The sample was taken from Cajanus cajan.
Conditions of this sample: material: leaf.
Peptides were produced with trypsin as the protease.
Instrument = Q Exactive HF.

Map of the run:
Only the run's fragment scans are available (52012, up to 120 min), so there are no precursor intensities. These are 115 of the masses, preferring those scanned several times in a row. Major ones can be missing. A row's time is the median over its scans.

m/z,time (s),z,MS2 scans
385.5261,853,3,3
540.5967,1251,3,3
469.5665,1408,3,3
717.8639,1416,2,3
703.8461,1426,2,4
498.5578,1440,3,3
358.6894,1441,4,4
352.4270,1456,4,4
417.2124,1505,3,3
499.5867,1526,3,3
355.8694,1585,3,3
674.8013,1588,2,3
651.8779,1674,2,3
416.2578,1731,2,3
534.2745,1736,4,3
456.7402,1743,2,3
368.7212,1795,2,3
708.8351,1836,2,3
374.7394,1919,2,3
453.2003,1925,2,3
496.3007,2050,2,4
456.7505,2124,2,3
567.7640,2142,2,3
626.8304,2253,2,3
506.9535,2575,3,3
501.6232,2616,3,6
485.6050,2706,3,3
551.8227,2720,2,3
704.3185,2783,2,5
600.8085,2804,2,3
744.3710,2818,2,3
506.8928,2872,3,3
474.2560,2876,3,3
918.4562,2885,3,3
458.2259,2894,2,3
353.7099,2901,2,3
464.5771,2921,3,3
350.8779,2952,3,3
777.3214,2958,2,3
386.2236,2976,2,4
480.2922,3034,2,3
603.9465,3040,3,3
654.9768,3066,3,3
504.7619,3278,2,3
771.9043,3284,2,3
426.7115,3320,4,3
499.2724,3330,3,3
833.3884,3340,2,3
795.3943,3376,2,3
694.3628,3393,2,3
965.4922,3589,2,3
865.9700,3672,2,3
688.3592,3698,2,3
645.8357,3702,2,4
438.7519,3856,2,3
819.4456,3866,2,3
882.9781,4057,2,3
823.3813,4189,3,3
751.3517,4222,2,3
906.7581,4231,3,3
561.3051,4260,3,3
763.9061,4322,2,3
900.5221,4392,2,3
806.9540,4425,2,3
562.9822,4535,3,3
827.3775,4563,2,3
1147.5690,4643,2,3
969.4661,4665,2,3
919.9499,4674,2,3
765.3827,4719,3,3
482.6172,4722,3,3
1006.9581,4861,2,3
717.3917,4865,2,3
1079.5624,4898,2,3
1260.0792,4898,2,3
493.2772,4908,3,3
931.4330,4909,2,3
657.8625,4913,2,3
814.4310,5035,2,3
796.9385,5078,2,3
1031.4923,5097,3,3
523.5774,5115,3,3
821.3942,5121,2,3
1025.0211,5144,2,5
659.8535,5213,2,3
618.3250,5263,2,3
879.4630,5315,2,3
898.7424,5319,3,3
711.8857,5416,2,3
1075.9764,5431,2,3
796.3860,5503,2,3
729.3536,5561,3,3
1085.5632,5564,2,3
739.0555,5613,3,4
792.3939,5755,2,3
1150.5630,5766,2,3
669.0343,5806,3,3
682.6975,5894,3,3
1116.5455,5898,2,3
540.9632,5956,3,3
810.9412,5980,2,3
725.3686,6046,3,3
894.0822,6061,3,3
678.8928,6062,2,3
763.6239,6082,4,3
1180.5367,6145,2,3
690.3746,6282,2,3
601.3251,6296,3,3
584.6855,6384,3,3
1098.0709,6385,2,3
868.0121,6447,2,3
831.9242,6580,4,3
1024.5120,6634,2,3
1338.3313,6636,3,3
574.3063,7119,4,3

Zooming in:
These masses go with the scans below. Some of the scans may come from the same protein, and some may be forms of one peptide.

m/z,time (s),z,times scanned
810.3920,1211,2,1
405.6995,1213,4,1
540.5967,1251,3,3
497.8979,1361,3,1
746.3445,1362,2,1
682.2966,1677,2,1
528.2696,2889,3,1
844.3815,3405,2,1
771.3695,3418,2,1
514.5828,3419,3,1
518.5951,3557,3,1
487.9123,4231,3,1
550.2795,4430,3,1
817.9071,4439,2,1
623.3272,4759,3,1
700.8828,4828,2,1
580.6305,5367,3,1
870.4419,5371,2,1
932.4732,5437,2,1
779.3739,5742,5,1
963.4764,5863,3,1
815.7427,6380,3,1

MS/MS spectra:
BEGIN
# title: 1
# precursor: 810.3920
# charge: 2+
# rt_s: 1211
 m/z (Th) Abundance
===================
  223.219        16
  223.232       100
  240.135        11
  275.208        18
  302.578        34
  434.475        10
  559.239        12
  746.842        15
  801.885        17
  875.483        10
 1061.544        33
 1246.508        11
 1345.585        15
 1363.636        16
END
Assignment: KEGEDGEAATEEVKK (confidence 90%)
Protein: 40S ribosomal protein S8 (KK1_040948, A0A151R5N3)
Identified fragments:
240.135  b(2)-H2O
275.208  y(2)
559.239  b(5)
801.885  precursor-NH3^2
875.483  y(8)
1061.544  y(10)
1246.508  b(12)
1345.585  b(13)

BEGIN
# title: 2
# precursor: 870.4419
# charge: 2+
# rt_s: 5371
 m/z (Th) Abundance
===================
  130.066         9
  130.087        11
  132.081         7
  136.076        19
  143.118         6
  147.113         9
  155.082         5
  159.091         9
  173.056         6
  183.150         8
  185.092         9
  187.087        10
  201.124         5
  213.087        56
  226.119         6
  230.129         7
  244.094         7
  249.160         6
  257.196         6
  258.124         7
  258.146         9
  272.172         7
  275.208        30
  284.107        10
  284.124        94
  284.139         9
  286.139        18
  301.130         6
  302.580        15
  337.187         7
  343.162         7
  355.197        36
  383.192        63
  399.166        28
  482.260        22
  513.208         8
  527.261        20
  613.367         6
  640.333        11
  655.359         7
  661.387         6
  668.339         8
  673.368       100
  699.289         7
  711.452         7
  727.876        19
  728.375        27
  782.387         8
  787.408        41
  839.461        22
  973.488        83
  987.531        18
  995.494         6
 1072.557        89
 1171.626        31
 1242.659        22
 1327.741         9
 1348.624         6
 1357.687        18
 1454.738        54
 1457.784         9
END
Assignment: DGLPDAVVWNPWDKK (confidence 99%)
Protein: glucose-6-phosphate 1-epimerase (KK1_016913, A0A151T5S8)
Identified fragments:
130.087  y(1)-NH3
147.113  y(1)
159.091  imm(W)
173.056  b(2)
185.092  int PD-CO
213.087  int PD
257.196  y(2)-H2O
258.146  a(3)
275.208  y(2)
284.124  int PDA
284.139  int PW
286.139  b(3)
301.130  int WN
355.197  a(4)
383.192  b(4)
399.166  int PWD
482.260  int PDAVV
513.208  int NPWD
527.261  int PWDK
655.359  y(5)-H2O
668.339  int PDAVVW
673.368  y(5)
727.876  y(12)^2
728.375  y(12)^2 13C
787.408  y(6)
973.488  y(7)
1072.557  y(8)
1171.626  y(9)
1242.659  y(10)
1357.687  y(11)
1454.738  y(12)

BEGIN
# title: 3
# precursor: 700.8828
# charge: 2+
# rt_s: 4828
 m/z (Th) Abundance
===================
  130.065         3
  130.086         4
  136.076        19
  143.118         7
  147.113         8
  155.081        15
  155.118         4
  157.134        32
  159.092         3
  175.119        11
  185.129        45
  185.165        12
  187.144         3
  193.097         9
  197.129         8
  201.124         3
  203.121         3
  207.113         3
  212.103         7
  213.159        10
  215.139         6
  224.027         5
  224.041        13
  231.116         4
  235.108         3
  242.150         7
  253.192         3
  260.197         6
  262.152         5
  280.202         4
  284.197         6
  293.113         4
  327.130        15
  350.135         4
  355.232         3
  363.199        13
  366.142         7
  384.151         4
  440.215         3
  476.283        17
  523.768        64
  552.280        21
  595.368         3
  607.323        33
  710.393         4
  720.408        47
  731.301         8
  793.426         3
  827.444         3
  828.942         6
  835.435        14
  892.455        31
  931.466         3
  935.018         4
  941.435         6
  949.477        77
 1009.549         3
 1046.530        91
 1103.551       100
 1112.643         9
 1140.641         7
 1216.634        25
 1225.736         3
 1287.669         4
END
Assignment: IALGPGGDLMLTSR (confidence 99%)
Protein: glucose-6-phosphate 1-epimerase (KK1_016913, A0A151T5S8)
Identified fragments:
155.081  int GP
157.134  a(2)
175.119  y(1)
185.129  b(2)
187.144  int LT-CO
197.129  int LT-H2O
212.103  int GPG
215.139  int LT
242.150  int ALG
262.152  y(2)
280.202  b(3)-H2O
327.130  int PGGD
355.232  b(4)
363.199  y(3)
440.215  int PGGDL
476.283  y(4)
523.768  y(10)^2
552.280  y(11)^2
607.323  y(5)
720.408  y(6)
835.435  y(7)
892.455  y(8)
931.466  y(9)-H2O
949.477  y(9)
1046.530  y(10)
1103.551  y(11)
1216.634  y(12)
1287.669  y(13)

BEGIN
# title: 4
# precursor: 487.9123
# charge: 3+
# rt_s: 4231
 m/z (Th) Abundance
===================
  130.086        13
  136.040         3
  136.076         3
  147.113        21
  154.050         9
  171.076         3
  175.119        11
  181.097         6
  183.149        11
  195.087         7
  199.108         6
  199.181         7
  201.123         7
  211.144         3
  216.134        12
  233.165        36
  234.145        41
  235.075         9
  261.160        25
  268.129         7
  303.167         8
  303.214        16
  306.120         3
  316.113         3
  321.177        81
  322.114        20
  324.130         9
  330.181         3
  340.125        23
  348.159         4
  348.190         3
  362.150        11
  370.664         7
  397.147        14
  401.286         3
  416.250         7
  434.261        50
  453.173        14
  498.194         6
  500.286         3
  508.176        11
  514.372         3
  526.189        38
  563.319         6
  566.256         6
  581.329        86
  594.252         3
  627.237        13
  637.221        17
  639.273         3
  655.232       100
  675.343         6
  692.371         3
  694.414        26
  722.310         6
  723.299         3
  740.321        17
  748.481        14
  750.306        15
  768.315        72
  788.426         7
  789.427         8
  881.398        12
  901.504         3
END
Assignment: SDHGEELLFLSSK (confidence 99%)
Protein: glucose-6-phosphate 1-epimerase (KK1_016913, A0A151T5S8)
Identified fragments:
130.086  y(1)-NH3
147.113  y(1)
195.087  int HG
201.123  int LS
216.134  y(2)-H2O
233.165  int LF-CO
234.145  y(2)
261.160  int LF
303.167  y(3)-H2O
306.120  int HGE-H2O
316.113  int GEE
321.177  y(3)
322.114  b(3)-H2O
324.130  int HGE
330.181  int FLS-H2O
340.125  b(3)
348.190  int FLS
397.147  b(4)
416.250  y(4)-H2O
434.261  y(4)
453.173  int HGEE
498.194  a(5)
508.176  b(5)-H2O
526.189  b(5)
563.319  y(5)-H2O
581.329  y(5)
627.237  a(6)
637.221  b(6)-H2O
655.232  b(6)
694.414  y(6)
740.321  a(7)
750.306  b(7)-H2O
768.315  b(7)
881.398  b(8)
Apparently also in the isolation window: SM[+15.9949]LIPLLQEDKR (3+), giving y(1) 175.119, b(2) 235.075, y(2) 303.214, b(3) 348.159, y(5) 675.343, y(6) 788.426, y(7) 901.504

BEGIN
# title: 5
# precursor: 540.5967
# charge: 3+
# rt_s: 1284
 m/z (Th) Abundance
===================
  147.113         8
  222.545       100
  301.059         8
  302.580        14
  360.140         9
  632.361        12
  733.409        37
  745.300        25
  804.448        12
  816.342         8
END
Assignment: KEGEDGEAATEEVKK (confidence 90%)
Protein: 40S ribosomal protein S8 (KK1_040948, A0A151R5N3)
Identified fragments:
147.113  y(1)
360.140  int TEE
632.361  y(5)
733.409  y(6)
745.300  b(7)
804.448  y(7)
816.342  b(8)

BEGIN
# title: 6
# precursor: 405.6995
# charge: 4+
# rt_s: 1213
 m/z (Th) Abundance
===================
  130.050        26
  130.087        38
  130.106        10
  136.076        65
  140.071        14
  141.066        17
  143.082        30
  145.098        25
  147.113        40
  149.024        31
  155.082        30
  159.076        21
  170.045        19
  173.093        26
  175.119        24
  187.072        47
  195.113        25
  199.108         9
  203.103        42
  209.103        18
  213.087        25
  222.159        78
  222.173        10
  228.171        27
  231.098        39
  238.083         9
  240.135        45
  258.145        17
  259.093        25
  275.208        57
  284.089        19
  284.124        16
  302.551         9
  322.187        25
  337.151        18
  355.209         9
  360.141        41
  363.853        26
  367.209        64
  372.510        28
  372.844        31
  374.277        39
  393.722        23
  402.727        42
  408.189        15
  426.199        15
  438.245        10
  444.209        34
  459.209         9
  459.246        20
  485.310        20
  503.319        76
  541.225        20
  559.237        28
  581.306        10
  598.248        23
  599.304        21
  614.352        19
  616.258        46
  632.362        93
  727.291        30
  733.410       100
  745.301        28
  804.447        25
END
The same neutral mass as scan 5, at another charge. Recurring here: that scan's b(7), y(1), y(5), y(6) and y(7).
Assignment: KEGEDGEAATEEVKK (confidence 99%)
Protein: 40S ribosomal protein S8 (KK1_040948, A0A151R5N3)
Identified fragments:
130.087  y(1)-NH3
143.082  int AA
145.098  int AT-CO
147.113  y(1)
155.082  int AT-H2O
159.076  int EG-CO
173.093  int AT
187.072  int EG
203.103  int TE-CO
213.087  int TE-H2O
228.171  int VK
231.098  int TE
240.135  b(2)-H2O
258.145  b(2)
259.093  int EE
275.208  y(2)
360.141  int TEE
367.209  y(6)^2
374.277  y(3)
393.722  y(7)-H2O^2
402.727  y(7)^2
426.199  b(4)-H2O
438.245  y(8)^2
444.209  b(4)
459.209  int TEEV
485.310  y(4)-H2O
503.319  y(4)
541.225  b(5)-H2O
559.237  b(5)
598.248  b(6)-H2O
614.352  y(5)-H2O
616.258  b(6)
632.362  y(5)
727.291  b(7)-H2O
733.410  y(6)
745.301  b(7)
804.447  y(7)

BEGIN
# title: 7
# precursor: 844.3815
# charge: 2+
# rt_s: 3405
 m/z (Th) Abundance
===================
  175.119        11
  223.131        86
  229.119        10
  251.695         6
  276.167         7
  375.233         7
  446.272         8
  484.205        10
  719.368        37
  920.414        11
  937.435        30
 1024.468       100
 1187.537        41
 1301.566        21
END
Assignment: LDTGNYSW[+31.9898]GSEAVTR (confidence 90%)
Protein: 40S ribosomal protein S8 (KK1_040948, A0A151R5N3)
Identified fragments:
175.119  y(1)
229.119  b(2)
276.167  y(2)
375.233  y(3)
446.272  y(4)
484.205  b(5)-NH3
719.368  y(7)
920.414  y(8)-NH3
937.435  y(8)
1024.468  y(9)
1187.537  y(10)
1301.566  y(11)

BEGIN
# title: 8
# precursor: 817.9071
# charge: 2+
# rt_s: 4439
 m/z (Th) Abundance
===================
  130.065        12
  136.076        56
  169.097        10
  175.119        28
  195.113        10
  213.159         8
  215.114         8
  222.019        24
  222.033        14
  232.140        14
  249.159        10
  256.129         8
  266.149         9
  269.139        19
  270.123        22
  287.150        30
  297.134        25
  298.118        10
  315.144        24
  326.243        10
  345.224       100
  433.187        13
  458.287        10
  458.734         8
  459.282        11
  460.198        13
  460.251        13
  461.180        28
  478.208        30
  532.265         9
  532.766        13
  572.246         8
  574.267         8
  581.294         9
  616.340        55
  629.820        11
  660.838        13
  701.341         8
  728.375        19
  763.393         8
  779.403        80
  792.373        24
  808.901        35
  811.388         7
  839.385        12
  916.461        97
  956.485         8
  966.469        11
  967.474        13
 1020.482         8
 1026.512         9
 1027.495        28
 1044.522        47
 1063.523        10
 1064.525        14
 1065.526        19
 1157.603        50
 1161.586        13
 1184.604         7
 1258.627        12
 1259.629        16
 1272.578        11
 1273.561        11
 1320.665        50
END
Assignment: QWYLQHYGVDIGR (confidence 99%)
Protein: 40S ribosomal protein S8 (KK1_040948, A0A151R5N3)
Identified fragments:
136.076  imm(Y)
175.119  y(1)
215.114  y(2)-NH3
232.140  y(2)
287.150  a(2)
297.134  b(2)-H2O
298.118  b(2)-NH3
315.144  b(2)
345.224  y(3)
458.734  y(8)^2
460.198  b(3)-H2O
460.251  y(4)
461.180  b(3)-NH3
478.208  b(3)
574.267  b(4)-NH3
616.340  y(6)
660.838  y(11)^2
701.341  b(5)-H2O
779.403  y(7)
808.901  precursor-H2O^2
839.385  b(6)-NH3
916.461  y(8)
1026.512  y(9)-H2O
1027.495  y(9)-NH3
1044.522  y(9)
1157.603  y(10)
1272.578  b(10)-H2O
1273.561  b(10)-NH3
1320.665  y(11)

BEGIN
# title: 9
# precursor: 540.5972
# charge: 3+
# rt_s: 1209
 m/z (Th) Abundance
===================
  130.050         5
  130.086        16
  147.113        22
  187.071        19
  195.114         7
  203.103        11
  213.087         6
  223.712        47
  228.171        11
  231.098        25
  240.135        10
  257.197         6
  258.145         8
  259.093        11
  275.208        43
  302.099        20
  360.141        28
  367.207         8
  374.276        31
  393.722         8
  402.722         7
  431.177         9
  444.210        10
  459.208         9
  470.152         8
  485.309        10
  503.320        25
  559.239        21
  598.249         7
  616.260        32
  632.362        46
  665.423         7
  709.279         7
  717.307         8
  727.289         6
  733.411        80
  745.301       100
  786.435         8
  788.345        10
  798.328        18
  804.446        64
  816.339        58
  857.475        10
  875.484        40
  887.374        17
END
The same neutral mass as scan 1, at another charge and at about the same time. Recurring here: scan 1's b(5), y(2) and y(8).
Assignment: KEGEDGEAATEEVKK (confidence 99%)
Protein: 40S ribosomal protein S8 (KK1_040948, A0A151R5N3)
Identified fragments:
130.086  y(1)-NH3
147.113  y(1)
187.071  int EG
203.103  int TE-CO
213.087  int TE-H2O
228.171  int VK
231.098  int TE
240.135  b(2)-H2O
257.197  y(2)-H2O
258.145  b(2)
259.093  int EE
275.208  y(2)
302.099  int GED
360.141  int TEE
367.207  y(6)^2
374.276  y(3)
393.722  y(7)-H2O^2
431.177  int ATEE
444.210  b(4)
459.208  int TEEV
485.309  y(4)-H2O
503.320  y(4)
559.239  b(5)
598.249  b(6)-H2O
616.260  b(6)
632.362  y(5)
717.307  a(7)
727.289  b(7)-H2O
733.411  y(6)
745.301  b(7)
786.435  y(7)-H2O
788.345  a(8)
798.328  b(8)-H2O
804.446  y(7)
816.339  b(8)
857.475  y(8)-H2O
875.484  y(8)
887.374  b(9)

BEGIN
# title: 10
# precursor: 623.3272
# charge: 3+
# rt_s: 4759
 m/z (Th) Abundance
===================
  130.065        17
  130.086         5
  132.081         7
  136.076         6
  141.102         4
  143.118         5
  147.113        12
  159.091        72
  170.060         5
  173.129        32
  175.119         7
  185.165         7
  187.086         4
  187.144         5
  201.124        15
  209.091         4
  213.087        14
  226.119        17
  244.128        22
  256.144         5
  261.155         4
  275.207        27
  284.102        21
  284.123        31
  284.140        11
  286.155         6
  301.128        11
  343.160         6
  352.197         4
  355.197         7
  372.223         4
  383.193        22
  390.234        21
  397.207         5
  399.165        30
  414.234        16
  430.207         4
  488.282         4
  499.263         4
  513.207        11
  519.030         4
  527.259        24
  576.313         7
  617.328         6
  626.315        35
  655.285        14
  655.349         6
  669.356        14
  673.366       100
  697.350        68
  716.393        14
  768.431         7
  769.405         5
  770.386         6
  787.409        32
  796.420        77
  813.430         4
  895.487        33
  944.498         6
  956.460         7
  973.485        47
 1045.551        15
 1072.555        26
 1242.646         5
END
Relative to scan 2, the neutral mass is about 128.09 Da heavier. Shared peaks include scan 2's y(1), y(2), y(5), y(6), y(7) and y(8). Shifted by that mass: that scan's b(3) to 414.234 (b(4) here).
Assignment: KDGLPDAVVWNPWDKK (confidence 99%)
Protein: glucose-6-phosphate 1-epimerase (KK1_016913, A0A151T5S8)
Identified fragments:
130.086  y(1)-NH3
147.113  y(1)
159.091  imm(W)
213.087  int PD
226.119  b(2)-H2O
244.128  b(2)
256.144  b(5)^2
275.207  y(2)
284.123  b(3)-NH3
284.140  int PW
286.155  int VW
301.128  int WN
372.223  y(3)-H2O
383.193  int DGLP
390.234  y(3)
397.207  b(4)-NH3
399.165  int PWD
414.234  b(4)
430.207  int WDK
499.263  int VVWN
513.207  int NPWD
527.259  int PWDK
576.313  y(4)
617.328  precursor-H2O^3
626.315  b(6)
655.349  y(5)-H2O
669.356  a(7)
673.366  y(5)
697.350  b(7)
769.405  y(6)-H2O
770.386  y(6)-NH3
787.409  y(6)
796.420  b(8)
895.487  b(9)
956.460  y(7)-NH3
973.485  y(7)
1072.555  y(8)

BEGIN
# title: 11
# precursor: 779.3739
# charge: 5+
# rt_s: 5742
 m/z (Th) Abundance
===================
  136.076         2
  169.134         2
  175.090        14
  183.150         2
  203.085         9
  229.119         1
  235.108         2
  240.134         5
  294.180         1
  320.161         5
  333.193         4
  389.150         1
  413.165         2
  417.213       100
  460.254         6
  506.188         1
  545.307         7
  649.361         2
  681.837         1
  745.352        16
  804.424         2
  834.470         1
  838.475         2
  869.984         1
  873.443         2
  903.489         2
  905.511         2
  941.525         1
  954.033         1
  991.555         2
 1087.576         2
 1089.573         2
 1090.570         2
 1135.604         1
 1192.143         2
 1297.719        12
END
Assignment: AMADFGDDEYKHMLC[+57.0215]VEAAAIEKPITLKPGEEWK (confidence 90%)
Protein: glucose-6-phosphate 1-epimerase (KK1_016913, A0A151T5S8)
Identified fragments:
136.076  imm(Y)
175.090  a(2)
203.085  b(2)
333.193  y(2)
389.150  b(4)
413.165  int PGEE
649.361  y(11)^2
745.352  y(6)
834.470  y(14)^2
869.984  y(15)^2
873.443  y(7)
905.511  y(16)^2
1087.576  y(9)
1297.719  y(11)

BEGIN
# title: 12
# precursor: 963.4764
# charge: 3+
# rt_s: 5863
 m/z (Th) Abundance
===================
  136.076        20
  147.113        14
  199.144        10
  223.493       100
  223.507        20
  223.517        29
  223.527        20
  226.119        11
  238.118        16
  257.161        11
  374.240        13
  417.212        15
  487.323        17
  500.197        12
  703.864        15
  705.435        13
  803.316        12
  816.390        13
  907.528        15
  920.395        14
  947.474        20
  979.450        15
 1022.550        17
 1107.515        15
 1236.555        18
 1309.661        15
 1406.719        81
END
Assignment: no confident match

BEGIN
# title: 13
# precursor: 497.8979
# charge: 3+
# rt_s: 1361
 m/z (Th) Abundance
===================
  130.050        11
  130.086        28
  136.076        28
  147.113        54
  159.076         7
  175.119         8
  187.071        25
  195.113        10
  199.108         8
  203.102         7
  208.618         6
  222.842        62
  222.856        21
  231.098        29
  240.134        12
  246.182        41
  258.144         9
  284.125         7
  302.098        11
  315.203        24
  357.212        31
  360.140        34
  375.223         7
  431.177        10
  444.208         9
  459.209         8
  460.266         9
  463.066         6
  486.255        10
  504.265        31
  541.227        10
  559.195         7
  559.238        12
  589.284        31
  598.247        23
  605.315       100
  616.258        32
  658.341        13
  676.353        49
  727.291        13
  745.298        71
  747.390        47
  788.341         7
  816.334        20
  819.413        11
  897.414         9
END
Compared with scan 5, this peptide measures about 128.10 Da lighter. Recurring here: that scan's b(7), b(8) and y(1). Shifted by that mass: scan 5's y(5) to 504.265 (y(4) here), y(6) to 605.315 (y(5) here), y(7) to 676.353 (y(6) here).
Assignment: KEGEDGEAATEEVK (confidence 99%)
Protein: 40S ribosomal protein S8 (KK1_040948, A0A151R5N3)
Identified fragments:
130.086  y(1)-NH3
147.113  y(1)
159.076  int EG-CO
187.071  int EG
203.102  int TE-CO
231.098  int TE
240.134  b(2)-H2O
246.182  y(2)
258.144  b(2)
302.098  int GED
357.212  y(3)-H2O
360.140  int TEE
375.223  y(3)
431.177  int ATEE
444.208  b(4)
459.209  int TEEV
486.255  y(4)-H2O
504.265  y(4)
541.227  b(5)-H2O
559.238  b(5)
598.247  b(6)-H2O
605.315  y(5)
616.258  b(6)
658.341  y(6)-H2O
676.353  y(6)
727.291  b(7)-H2O
745.298  b(7)
747.390  y(7)
788.341  a(8)
816.334  b(8)

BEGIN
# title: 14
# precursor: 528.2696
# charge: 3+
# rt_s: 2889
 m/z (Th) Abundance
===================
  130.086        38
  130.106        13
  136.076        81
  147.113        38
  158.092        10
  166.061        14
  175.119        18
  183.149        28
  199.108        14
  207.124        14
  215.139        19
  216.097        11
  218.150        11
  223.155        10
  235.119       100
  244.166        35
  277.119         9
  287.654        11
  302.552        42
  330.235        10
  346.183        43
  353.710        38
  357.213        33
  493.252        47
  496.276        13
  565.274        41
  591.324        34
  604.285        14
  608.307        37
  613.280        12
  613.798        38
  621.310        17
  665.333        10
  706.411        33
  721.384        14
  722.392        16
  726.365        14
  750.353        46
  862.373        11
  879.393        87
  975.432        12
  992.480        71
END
Assignment: KLDPHIEEQFGGGR (confidence 99%)
Protein: a variant or close relative of 40S ribosomal protein S8 (KK1_040948, A0A151R5N3)
Identified fragments:
158.092  y(1)-NH3
175.119  y(1)
207.124  int PH-CO
235.119  int PH
287.654  b(5)-NH3^2
346.183  y(4)
357.213  b(3)
493.252  y(5)
565.274  y(10)^2
591.324  b(5)
604.285  y(6)-NH3
613.798  y(11)^2
621.310  y(6)
750.353  y(7)
862.373  y(8)-NH3
879.393  y(8)
992.480  y(9)

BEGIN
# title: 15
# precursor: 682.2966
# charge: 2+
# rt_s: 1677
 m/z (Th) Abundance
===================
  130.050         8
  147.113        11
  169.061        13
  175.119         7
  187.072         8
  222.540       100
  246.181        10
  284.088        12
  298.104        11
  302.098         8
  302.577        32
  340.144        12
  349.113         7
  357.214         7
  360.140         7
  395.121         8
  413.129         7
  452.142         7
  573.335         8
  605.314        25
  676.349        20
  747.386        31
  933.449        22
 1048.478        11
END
Compared with scan 13, this peptide measures about 128.09 Da lighter. Recurring here: that scan's y(1), y(2), y(5), y(6) and y(7).
Assignment: EGEDGEAATEEVK (confidence 99%)
Protein: 40S ribosomal protein S8 (KK1_040948, A0A151R5N3)
Identified fragments:
147.113  y(1)
169.061  b(2)-H2O
187.072  b(2)
246.181  y(2)
284.088  int GED-H2O
298.104  b(3)-H2O
302.098  int GED
357.214  y(3)-H2O
360.140  int TEE
413.129  b(4)-H2O
605.314  y(5)
676.349  y(6)
747.386  y(7)
933.449  y(9)
1048.478  y(10)

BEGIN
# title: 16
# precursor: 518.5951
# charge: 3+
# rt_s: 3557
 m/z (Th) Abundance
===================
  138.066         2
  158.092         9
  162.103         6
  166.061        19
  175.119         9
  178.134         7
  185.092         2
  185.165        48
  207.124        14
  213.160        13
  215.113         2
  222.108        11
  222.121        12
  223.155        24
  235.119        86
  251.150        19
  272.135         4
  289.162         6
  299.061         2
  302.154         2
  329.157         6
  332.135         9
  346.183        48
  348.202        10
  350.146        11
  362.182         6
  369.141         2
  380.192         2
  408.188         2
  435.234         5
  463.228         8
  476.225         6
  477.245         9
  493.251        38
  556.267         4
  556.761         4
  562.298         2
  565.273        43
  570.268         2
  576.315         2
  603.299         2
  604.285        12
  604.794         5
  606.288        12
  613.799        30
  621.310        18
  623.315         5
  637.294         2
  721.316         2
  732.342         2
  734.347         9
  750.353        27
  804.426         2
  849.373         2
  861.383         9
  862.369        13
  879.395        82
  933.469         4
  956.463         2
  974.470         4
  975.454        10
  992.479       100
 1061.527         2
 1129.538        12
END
Assignment: VLDPHIEEQFGGGR (confidence 99%)
Protein: 40S ribosomal protein S8 (KK1_040948, A0A151R5N3)
Identified fragments:
158.092  y(1)-NH3
175.119  y(1)
185.165  a(2)
207.124  int PH-CO
213.160  b(2)
215.113  y(2)-NH3
223.155  int HI-CO
235.119  int PH
251.150  int HI
272.135  y(3)-NH3
289.162  y(3)
329.157  y(4)-NH3
346.183  y(4)
348.202  int PHI
350.146  int DPH
362.182  int HIE-H2O
380.192  int HIE
463.228  int LDPH
476.225  y(5)-NH3
477.245  int PHIE
493.251  y(5)
556.267  y(10)-H2O^2
556.761  y(10)-NH3^2
562.298  b(5)
565.273  y(10)^2
604.285  y(6)-NH3
604.794  b(10)^2
606.288  int PHIEE
613.799  y(11)^2
621.310  y(6)
732.342  y(7)-H2O
734.347  int PHIEEQ
750.353  y(7)
804.426  b(7)
861.383  y(8)-H2O
862.369  y(8)-NH3
879.395  y(8)
933.469  b(8)
974.470  y(9)-H2O
975.454  y(9)-NH3
992.479  y(9)
1061.527  b(9)
1129.538  y(10)

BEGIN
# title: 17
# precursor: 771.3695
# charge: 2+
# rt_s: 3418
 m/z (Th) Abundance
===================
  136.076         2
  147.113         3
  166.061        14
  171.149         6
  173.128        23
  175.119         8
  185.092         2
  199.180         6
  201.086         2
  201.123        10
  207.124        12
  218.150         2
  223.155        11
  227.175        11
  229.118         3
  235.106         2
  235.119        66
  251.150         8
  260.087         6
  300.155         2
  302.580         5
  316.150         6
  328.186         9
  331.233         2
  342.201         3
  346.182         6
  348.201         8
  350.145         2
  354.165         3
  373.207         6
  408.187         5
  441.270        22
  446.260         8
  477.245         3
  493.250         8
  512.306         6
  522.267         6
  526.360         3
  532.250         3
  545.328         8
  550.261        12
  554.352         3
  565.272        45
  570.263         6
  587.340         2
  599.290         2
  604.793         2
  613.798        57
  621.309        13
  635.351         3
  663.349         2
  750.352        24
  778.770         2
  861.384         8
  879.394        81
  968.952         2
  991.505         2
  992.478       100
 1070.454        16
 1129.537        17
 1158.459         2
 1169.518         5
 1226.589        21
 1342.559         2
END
Assignment: SLDPHIEEQFGGGR (confidence 99%)
Protein: a variant or close relative of 40S ribosomal protein S8 (KK1_040948, A0A151R5N3)
Identified fragments:
173.128  a(2)
175.119  y(1)
201.123  b(2)
207.124  int PH-CO
223.155  int HI-CO
229.118  int LD
235.119  int PH
251.150  int HI
316.150  b(3)
346.182  y(4)
348.201  int PHI
350.145  int DPH
477.245  int PHIE
493.250  y(5)
522.267  a(5)
532.250  b(5)-H2O
550.261  b(5)
565.272  y(10)^2
604.793  y(11)-H2O^2
613.798  y(11)^2
621.309  y(6)
635.351  a(6)
663.349  b(6)
750.352  y(7)
861.384  y(8)-H2O
879.394  y(8)
992.478  y(9)
1129.537  y(10)
1226.589  y(11)

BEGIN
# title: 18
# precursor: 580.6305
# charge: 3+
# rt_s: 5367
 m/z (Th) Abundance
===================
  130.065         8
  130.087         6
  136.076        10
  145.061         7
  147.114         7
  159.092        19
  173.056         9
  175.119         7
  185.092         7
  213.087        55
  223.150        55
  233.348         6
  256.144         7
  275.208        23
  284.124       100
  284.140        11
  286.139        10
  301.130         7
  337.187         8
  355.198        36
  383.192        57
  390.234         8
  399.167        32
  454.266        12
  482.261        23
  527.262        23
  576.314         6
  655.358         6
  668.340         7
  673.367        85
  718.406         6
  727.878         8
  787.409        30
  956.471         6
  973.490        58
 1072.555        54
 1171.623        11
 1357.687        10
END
The same neutral mass as scan 2, in a different charge state and at about the same time. Shared peaks include scan 2's y(2), y(5), y(6), y(7), y(8), y(9), y(11) and y(12)^2.
Assignment: DGLPDAVVWNPWDKK (confidence 99%)
Protein: glucose-6-phosphate 1-epimerase (KK1_016913, A0A151T5S8)
Identified fragments:
130.087  y(1)-NH3
145.061  a(2)
147.114  y(1)
159.092  imm(W)
173.056  b(2)
185.092  int PD-CO
213.087  int PD
256.144  int PW-CO
275.208  y(2)
284.124  int PDA
284.140  int PW
286.139  b(3)
301.130  int WN
337.187  y(5)^2
355.198  a(4)
383.192  b(4)
390.234  y(3)
399.167  int PWD
482.261  int PDAVV
527.262  int PWDK
576.314  y(4)
655.358  y(5)-H2O
668.340  int PDAVVW
673.367  y(5)
727.878  y(12)^2
787.409  y(6)
956.471  y(7)-NH3
973.490  y(7)
1072.555  y(8)
1171.623  y(9)
1357.687  y(11)

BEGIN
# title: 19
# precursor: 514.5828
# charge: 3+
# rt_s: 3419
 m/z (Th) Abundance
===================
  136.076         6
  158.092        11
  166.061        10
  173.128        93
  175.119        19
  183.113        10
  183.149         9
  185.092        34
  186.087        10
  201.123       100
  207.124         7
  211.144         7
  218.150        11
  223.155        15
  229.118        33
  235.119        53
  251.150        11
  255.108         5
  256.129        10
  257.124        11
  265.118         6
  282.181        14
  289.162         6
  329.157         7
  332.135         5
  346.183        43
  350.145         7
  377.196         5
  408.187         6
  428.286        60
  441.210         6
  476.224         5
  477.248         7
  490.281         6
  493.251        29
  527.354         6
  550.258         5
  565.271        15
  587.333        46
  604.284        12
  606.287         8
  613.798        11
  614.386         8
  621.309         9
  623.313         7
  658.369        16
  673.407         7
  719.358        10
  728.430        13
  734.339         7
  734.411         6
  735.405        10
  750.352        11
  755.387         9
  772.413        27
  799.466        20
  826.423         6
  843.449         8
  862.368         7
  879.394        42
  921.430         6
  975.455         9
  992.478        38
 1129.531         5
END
The same neutral mass as scan 17, at another charge and at about the same time. Recurring here: that scan's y(5), y(6), y(7), y(8), y(9), y(10), y(10)^2 and y(11)^2.
Assignment: SLDPHIEEQFGGGR (confidence 99%)
Protein: a variant or close relative of 40S ribosomal protein S8 (KK1_040948, A0A151R5N3)
Identified fragments:
158.092  y(1)-NH3
173.128  a(2)
175.119  y(1)
183.113  b(2)-H2O
201.123  b(2)
207.124  int PH-CO
223.155  int HI-CO
229.118  int LD
235.119  int PH
251.150  int HI
289.162  y(3)
329.157  y(4)-NH3
346.183  y(4)
350.145  int DPH
476.224  y(5)-NH3
477.248  int PHIE
493.251  y(5)
550.258  b(5)
565.271  y(10)^2
604.284  y(6)-NH3
606.287  int PHIEE
613.798  y(11)^2
621.309  y(6)
750.352  y(7)
862.368  y(8)-NH3
879.394  y(8)
921.430  b(8)
975.455  y(9)-NH3
992.478  y(9)
1129.531  y(10)

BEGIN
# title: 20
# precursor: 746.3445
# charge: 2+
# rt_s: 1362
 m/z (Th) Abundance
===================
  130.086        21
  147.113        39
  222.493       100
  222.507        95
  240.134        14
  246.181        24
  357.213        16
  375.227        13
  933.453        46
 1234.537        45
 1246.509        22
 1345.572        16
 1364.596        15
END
The same neutral mass as scan 13, in a different charge state and at about the same time. The peaks in common include scan 13's y(1), y(2) and y(3).
Assignment: KEGEDGEAATEEVK (confidence 90%)
Protein: 40S ribosomal protein S8 (KK1_040948, A0A151R5N3)
Identified fragments:
130.086  y(1)-NH3
147.113  y(1)
240.134  b(2)-H2O
246.181  y(2)
357.213  y(3)-H2O
375.227  y(3)
933.453  y(9)
1234.537  y(12)
1246.509  b(12)
1345.572  b(13)

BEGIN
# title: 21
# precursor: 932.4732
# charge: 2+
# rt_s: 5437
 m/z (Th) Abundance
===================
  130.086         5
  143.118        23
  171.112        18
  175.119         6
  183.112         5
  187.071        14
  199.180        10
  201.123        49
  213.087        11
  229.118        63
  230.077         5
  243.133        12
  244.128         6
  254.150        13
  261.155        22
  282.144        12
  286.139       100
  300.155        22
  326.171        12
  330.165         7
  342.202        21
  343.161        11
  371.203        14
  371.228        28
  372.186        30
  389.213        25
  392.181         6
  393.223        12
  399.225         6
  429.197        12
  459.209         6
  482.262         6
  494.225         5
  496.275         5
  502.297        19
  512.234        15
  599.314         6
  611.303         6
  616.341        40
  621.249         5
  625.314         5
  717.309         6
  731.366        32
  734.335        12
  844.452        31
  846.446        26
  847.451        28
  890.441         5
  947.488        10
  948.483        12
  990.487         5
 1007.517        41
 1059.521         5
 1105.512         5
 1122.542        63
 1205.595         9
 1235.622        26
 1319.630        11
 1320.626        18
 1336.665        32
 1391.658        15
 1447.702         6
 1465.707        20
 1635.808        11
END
Assignment: VEGLETLDYLDNLQNK (confidence 99%)
Protein: glucose-6-phosphate 1-epimerase (KK1_016913, A0A151T5S8)
Identified fragments:
130.086  y(1)-NH3
143.118  int GL-CO
171.112  int GL
187.071  int EG
201.123  a(2)
229.118  b(2)
230.077  int DN
243.133  int LE
244.128  y(2)-NH3
261.155  y(2)
282.144  int EGL-H2O
286.139  b(3)
300.155  int EGL
330.165  int TLD
343.161  int LDN
371.203  y(3)-H2O
371.228  a(4)
372.186  y(3)-NH3
389.213  y(3)
392.181  int LDY
399.225  b(4)
429.197  int EGLE
459.209  int ETLD
502.297  y(4)
599.314  y(5)-NH3
611.303  b(6)-H2O
616.341  y(5)
731.366  y(6)
844.452  y(7)
990.487  y(8)-NH3
1007.517  y(8)
1105.512  y(9)-NH3
1122.542  y(9)
1235.622  y(10)
1336.665  y(11)
1447.702  y(12)-H2O
1465.707  y(12)
1635.808  y(14)

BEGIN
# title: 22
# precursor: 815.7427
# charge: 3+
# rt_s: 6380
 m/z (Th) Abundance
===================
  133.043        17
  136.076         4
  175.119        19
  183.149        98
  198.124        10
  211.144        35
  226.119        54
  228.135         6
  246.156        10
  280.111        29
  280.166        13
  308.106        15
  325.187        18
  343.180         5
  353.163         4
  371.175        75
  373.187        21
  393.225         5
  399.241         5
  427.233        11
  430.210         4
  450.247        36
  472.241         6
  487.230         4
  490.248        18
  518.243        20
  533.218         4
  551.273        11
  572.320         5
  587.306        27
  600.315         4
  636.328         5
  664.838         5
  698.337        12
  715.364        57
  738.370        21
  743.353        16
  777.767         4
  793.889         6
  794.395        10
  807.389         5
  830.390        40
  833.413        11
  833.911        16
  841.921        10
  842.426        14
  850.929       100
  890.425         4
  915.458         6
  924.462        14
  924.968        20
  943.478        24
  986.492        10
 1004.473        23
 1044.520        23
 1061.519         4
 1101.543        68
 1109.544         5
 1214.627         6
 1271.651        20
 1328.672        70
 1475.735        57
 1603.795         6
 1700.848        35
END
Assignment: GGIPIC[+57.0215]FPQFGGLGTLDQHGFAR (confidence 99%)
Protein: glucose-6-phosphate 1-epimerase (KK1_016913, A0A151T5S8)
Identified fragments:
133.043  imm(C(cam))
175.119  y(1)
183.149  int IP-CO
198.124  int PQ-CO
211.144  int IP
226.119  int PQ
228.135  b(3)
246.156  y(2)
280.111  int C[+57.0215]F-CO
308.106  int C[+57.0215]F
325.187  b(4)
371.175  int PIC[+57.0215]
373.187  int FPQ
393.225  y(3)
430.210  int PQFG
450.247  y(4)
472.241  y(8)^2
487.230  int PQFGG
518.243  int PIC[+57.0215]F
533.218  int C[+57.0215]FPQ
551.273  y(10)^2
587.306  y(5)
600.315  int PQFGGL
636.328  y(12)^2
664.838  y(13)^2
698.337  y(6)-NH3
715.364  y(6)
738.370  y(14)^2
743.353  int PIC[+57.0215]FPQ
793.889  y(15)-NH3^2
794.395  y(15)-NH3^2 13C
830.390  y(7)
841.921  y(16)-H2O^2
842.426  b(8)
850.929  y(16)^2
915.458  y(17)-H2O^2
924.462  y(17)^2
924.968  y(17)^2 13C
943.478  y(8)
1004.473  y(18)^2
1044.520  y(9)
1101.543  y(10)
1109.544  y(20)^2
1214.627  y(11)
1271.651  y(12)
1328.672  y(13)
1475.735  y(14)
1603.795  y(15)
1700.848  y(16)

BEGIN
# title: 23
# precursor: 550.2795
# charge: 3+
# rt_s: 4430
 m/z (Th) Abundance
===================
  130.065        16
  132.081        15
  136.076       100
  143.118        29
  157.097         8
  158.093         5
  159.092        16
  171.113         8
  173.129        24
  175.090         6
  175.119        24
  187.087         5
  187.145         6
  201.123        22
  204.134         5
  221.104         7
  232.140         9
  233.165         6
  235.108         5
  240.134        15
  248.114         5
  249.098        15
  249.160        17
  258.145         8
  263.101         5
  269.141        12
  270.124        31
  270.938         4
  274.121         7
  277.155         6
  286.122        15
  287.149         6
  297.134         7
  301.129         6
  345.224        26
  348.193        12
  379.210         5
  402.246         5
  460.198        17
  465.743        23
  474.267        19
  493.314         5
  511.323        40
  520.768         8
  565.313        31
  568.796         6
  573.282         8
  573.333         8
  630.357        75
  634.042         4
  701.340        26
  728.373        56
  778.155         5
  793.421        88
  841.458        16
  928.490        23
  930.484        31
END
Assignment: QWYLQHYGVEIGR (confidence 99%)
Protein: a variant or close relative of 40S ribosomal protein S8 (KK1_040948, A0A151R5N3)
Identified fragments:
136.076  imm(Y)
143.118  int IG-CO
157.097  int GV
158.093  y(1)-NH3
159.092  imm(W)
171.113  int IG
175.119  y(1)
232.140  y(2)
249.160  int YL-CO
277.155  int YL
287.149  a(2)
297.134  b(2)-H2O
301.129  int HY
345.224  y(3)
379.210  int LQH
460.198  b(3)-H2O
465.743  y(8)^2
474.267  y(4)
520.768  y(9)-H2O^2
573.282  b(4)-H2O
573.333  y(5)
630.357  y(6)
701.340  b(5)-H2O
793.421  y(7)
930.484  y(8)

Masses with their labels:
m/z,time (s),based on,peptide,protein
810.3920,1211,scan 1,KEGEDGEAATEEVKK,40S ribosomal protein S8 (A0A151R5N3)
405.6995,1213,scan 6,KEGEDGEAATEEVKK,40S ribosomal protein S8 (A0A151R5N3)
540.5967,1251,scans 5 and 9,KEGEDGEAATEEVKK,40S ribosomal protein S8 (A0A151R5N3)
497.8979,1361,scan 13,KEGEDGEAATEEVK,40S ribosomal protein S8 (A0A151R5N3)
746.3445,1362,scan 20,KEGEDGEAATEEVK,40S ribosomal protein S8 (A0A151R5N3)
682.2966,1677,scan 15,EGEDGEAATEEVK,40S ribosomal protein S8 (A0A151R5N3)
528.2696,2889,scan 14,KLDPHIEEQFGGGR,a variant or close relative of 40S ribosomal protein S8 (A0A151R5N3)
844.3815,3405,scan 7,LDTGNYSW[+31.9898]GSEAVTR,40S ribosomal protein S8 (A0A151R5N3)
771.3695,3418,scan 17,SLDPHIEEQFGGGR,a variant or close relative of 40S ribosomal protein S8 (A0A151R5N3)
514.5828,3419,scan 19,SLDPHIEEQFGGGR,a variant or close relative of 40S ribosomal protein S8 (A0A151R5N3)
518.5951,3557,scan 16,VLDPHIEEQFGGGR,40S ribosomal protein S8 (A0A151R5N3)
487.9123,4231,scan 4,SDHGEELLFLSSK,glucose-6-phosphate 1-epimerase (A0A151T5S8)
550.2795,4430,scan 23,QWYLQHYGVEIGR,a variant or close relative of 40S ribosomal protein S8 (A0A151R5N3)
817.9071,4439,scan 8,QWYLQHYGVDIGR,40S ribosomal protein S8 (A0A151R5N3)
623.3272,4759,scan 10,KDGLPDAVVWNPWDKK,glucose-6-phosphate 1-epimerase (A0A151T5S8)
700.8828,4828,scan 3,IALGPGGDLMLTSR,glucose-6-phosphate 1-epimerase (A0A151T5S8)
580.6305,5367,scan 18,DGLPDAVVWNPWDKK,glucose-6-phosphate 1-epimerase (A0A151T5S8)
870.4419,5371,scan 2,DGLPDAVVWNPWDKK,glucose-6-phosphate 1-epimerase (A0A151T5S8)
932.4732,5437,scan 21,VEGLETLDYLDNLQNK,glucose-6-phosphate 1-epimerase (A0A151T5S8)
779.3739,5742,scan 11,AMADFGDDEYKHMLC[+57.0215]VEAAAIEKPITLKPGEEWK,glucose-6-phosphate 1-epimerase (A0A151T5S8)
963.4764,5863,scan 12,not assigned,-
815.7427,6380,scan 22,GGIPIC[+57.0215]FPQFGGLGTLDQHGFAR,glucose-6-phosphate 1-epimerase (A0A151T5S8)

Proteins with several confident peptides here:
- Scans 1, 5, 6, 7, 8, 9, 13, 14, 15, 16, 17, 19, 20 and 23: 9 peptides of 40S ribosomal protein S8 (KK1_040948, A0A151R5N3) or of its close relatives.
- Scans 2, 3, 4, 10, 11, 18, 21 and 22: 7 peptides of glucose-6-phosphate 1-epimerase (KK1_016913, A0A151T5S8). These scans cover residues 55-67, 78-100, 147-160, 191-206, 248-263 and 266-299 of its 325 residues.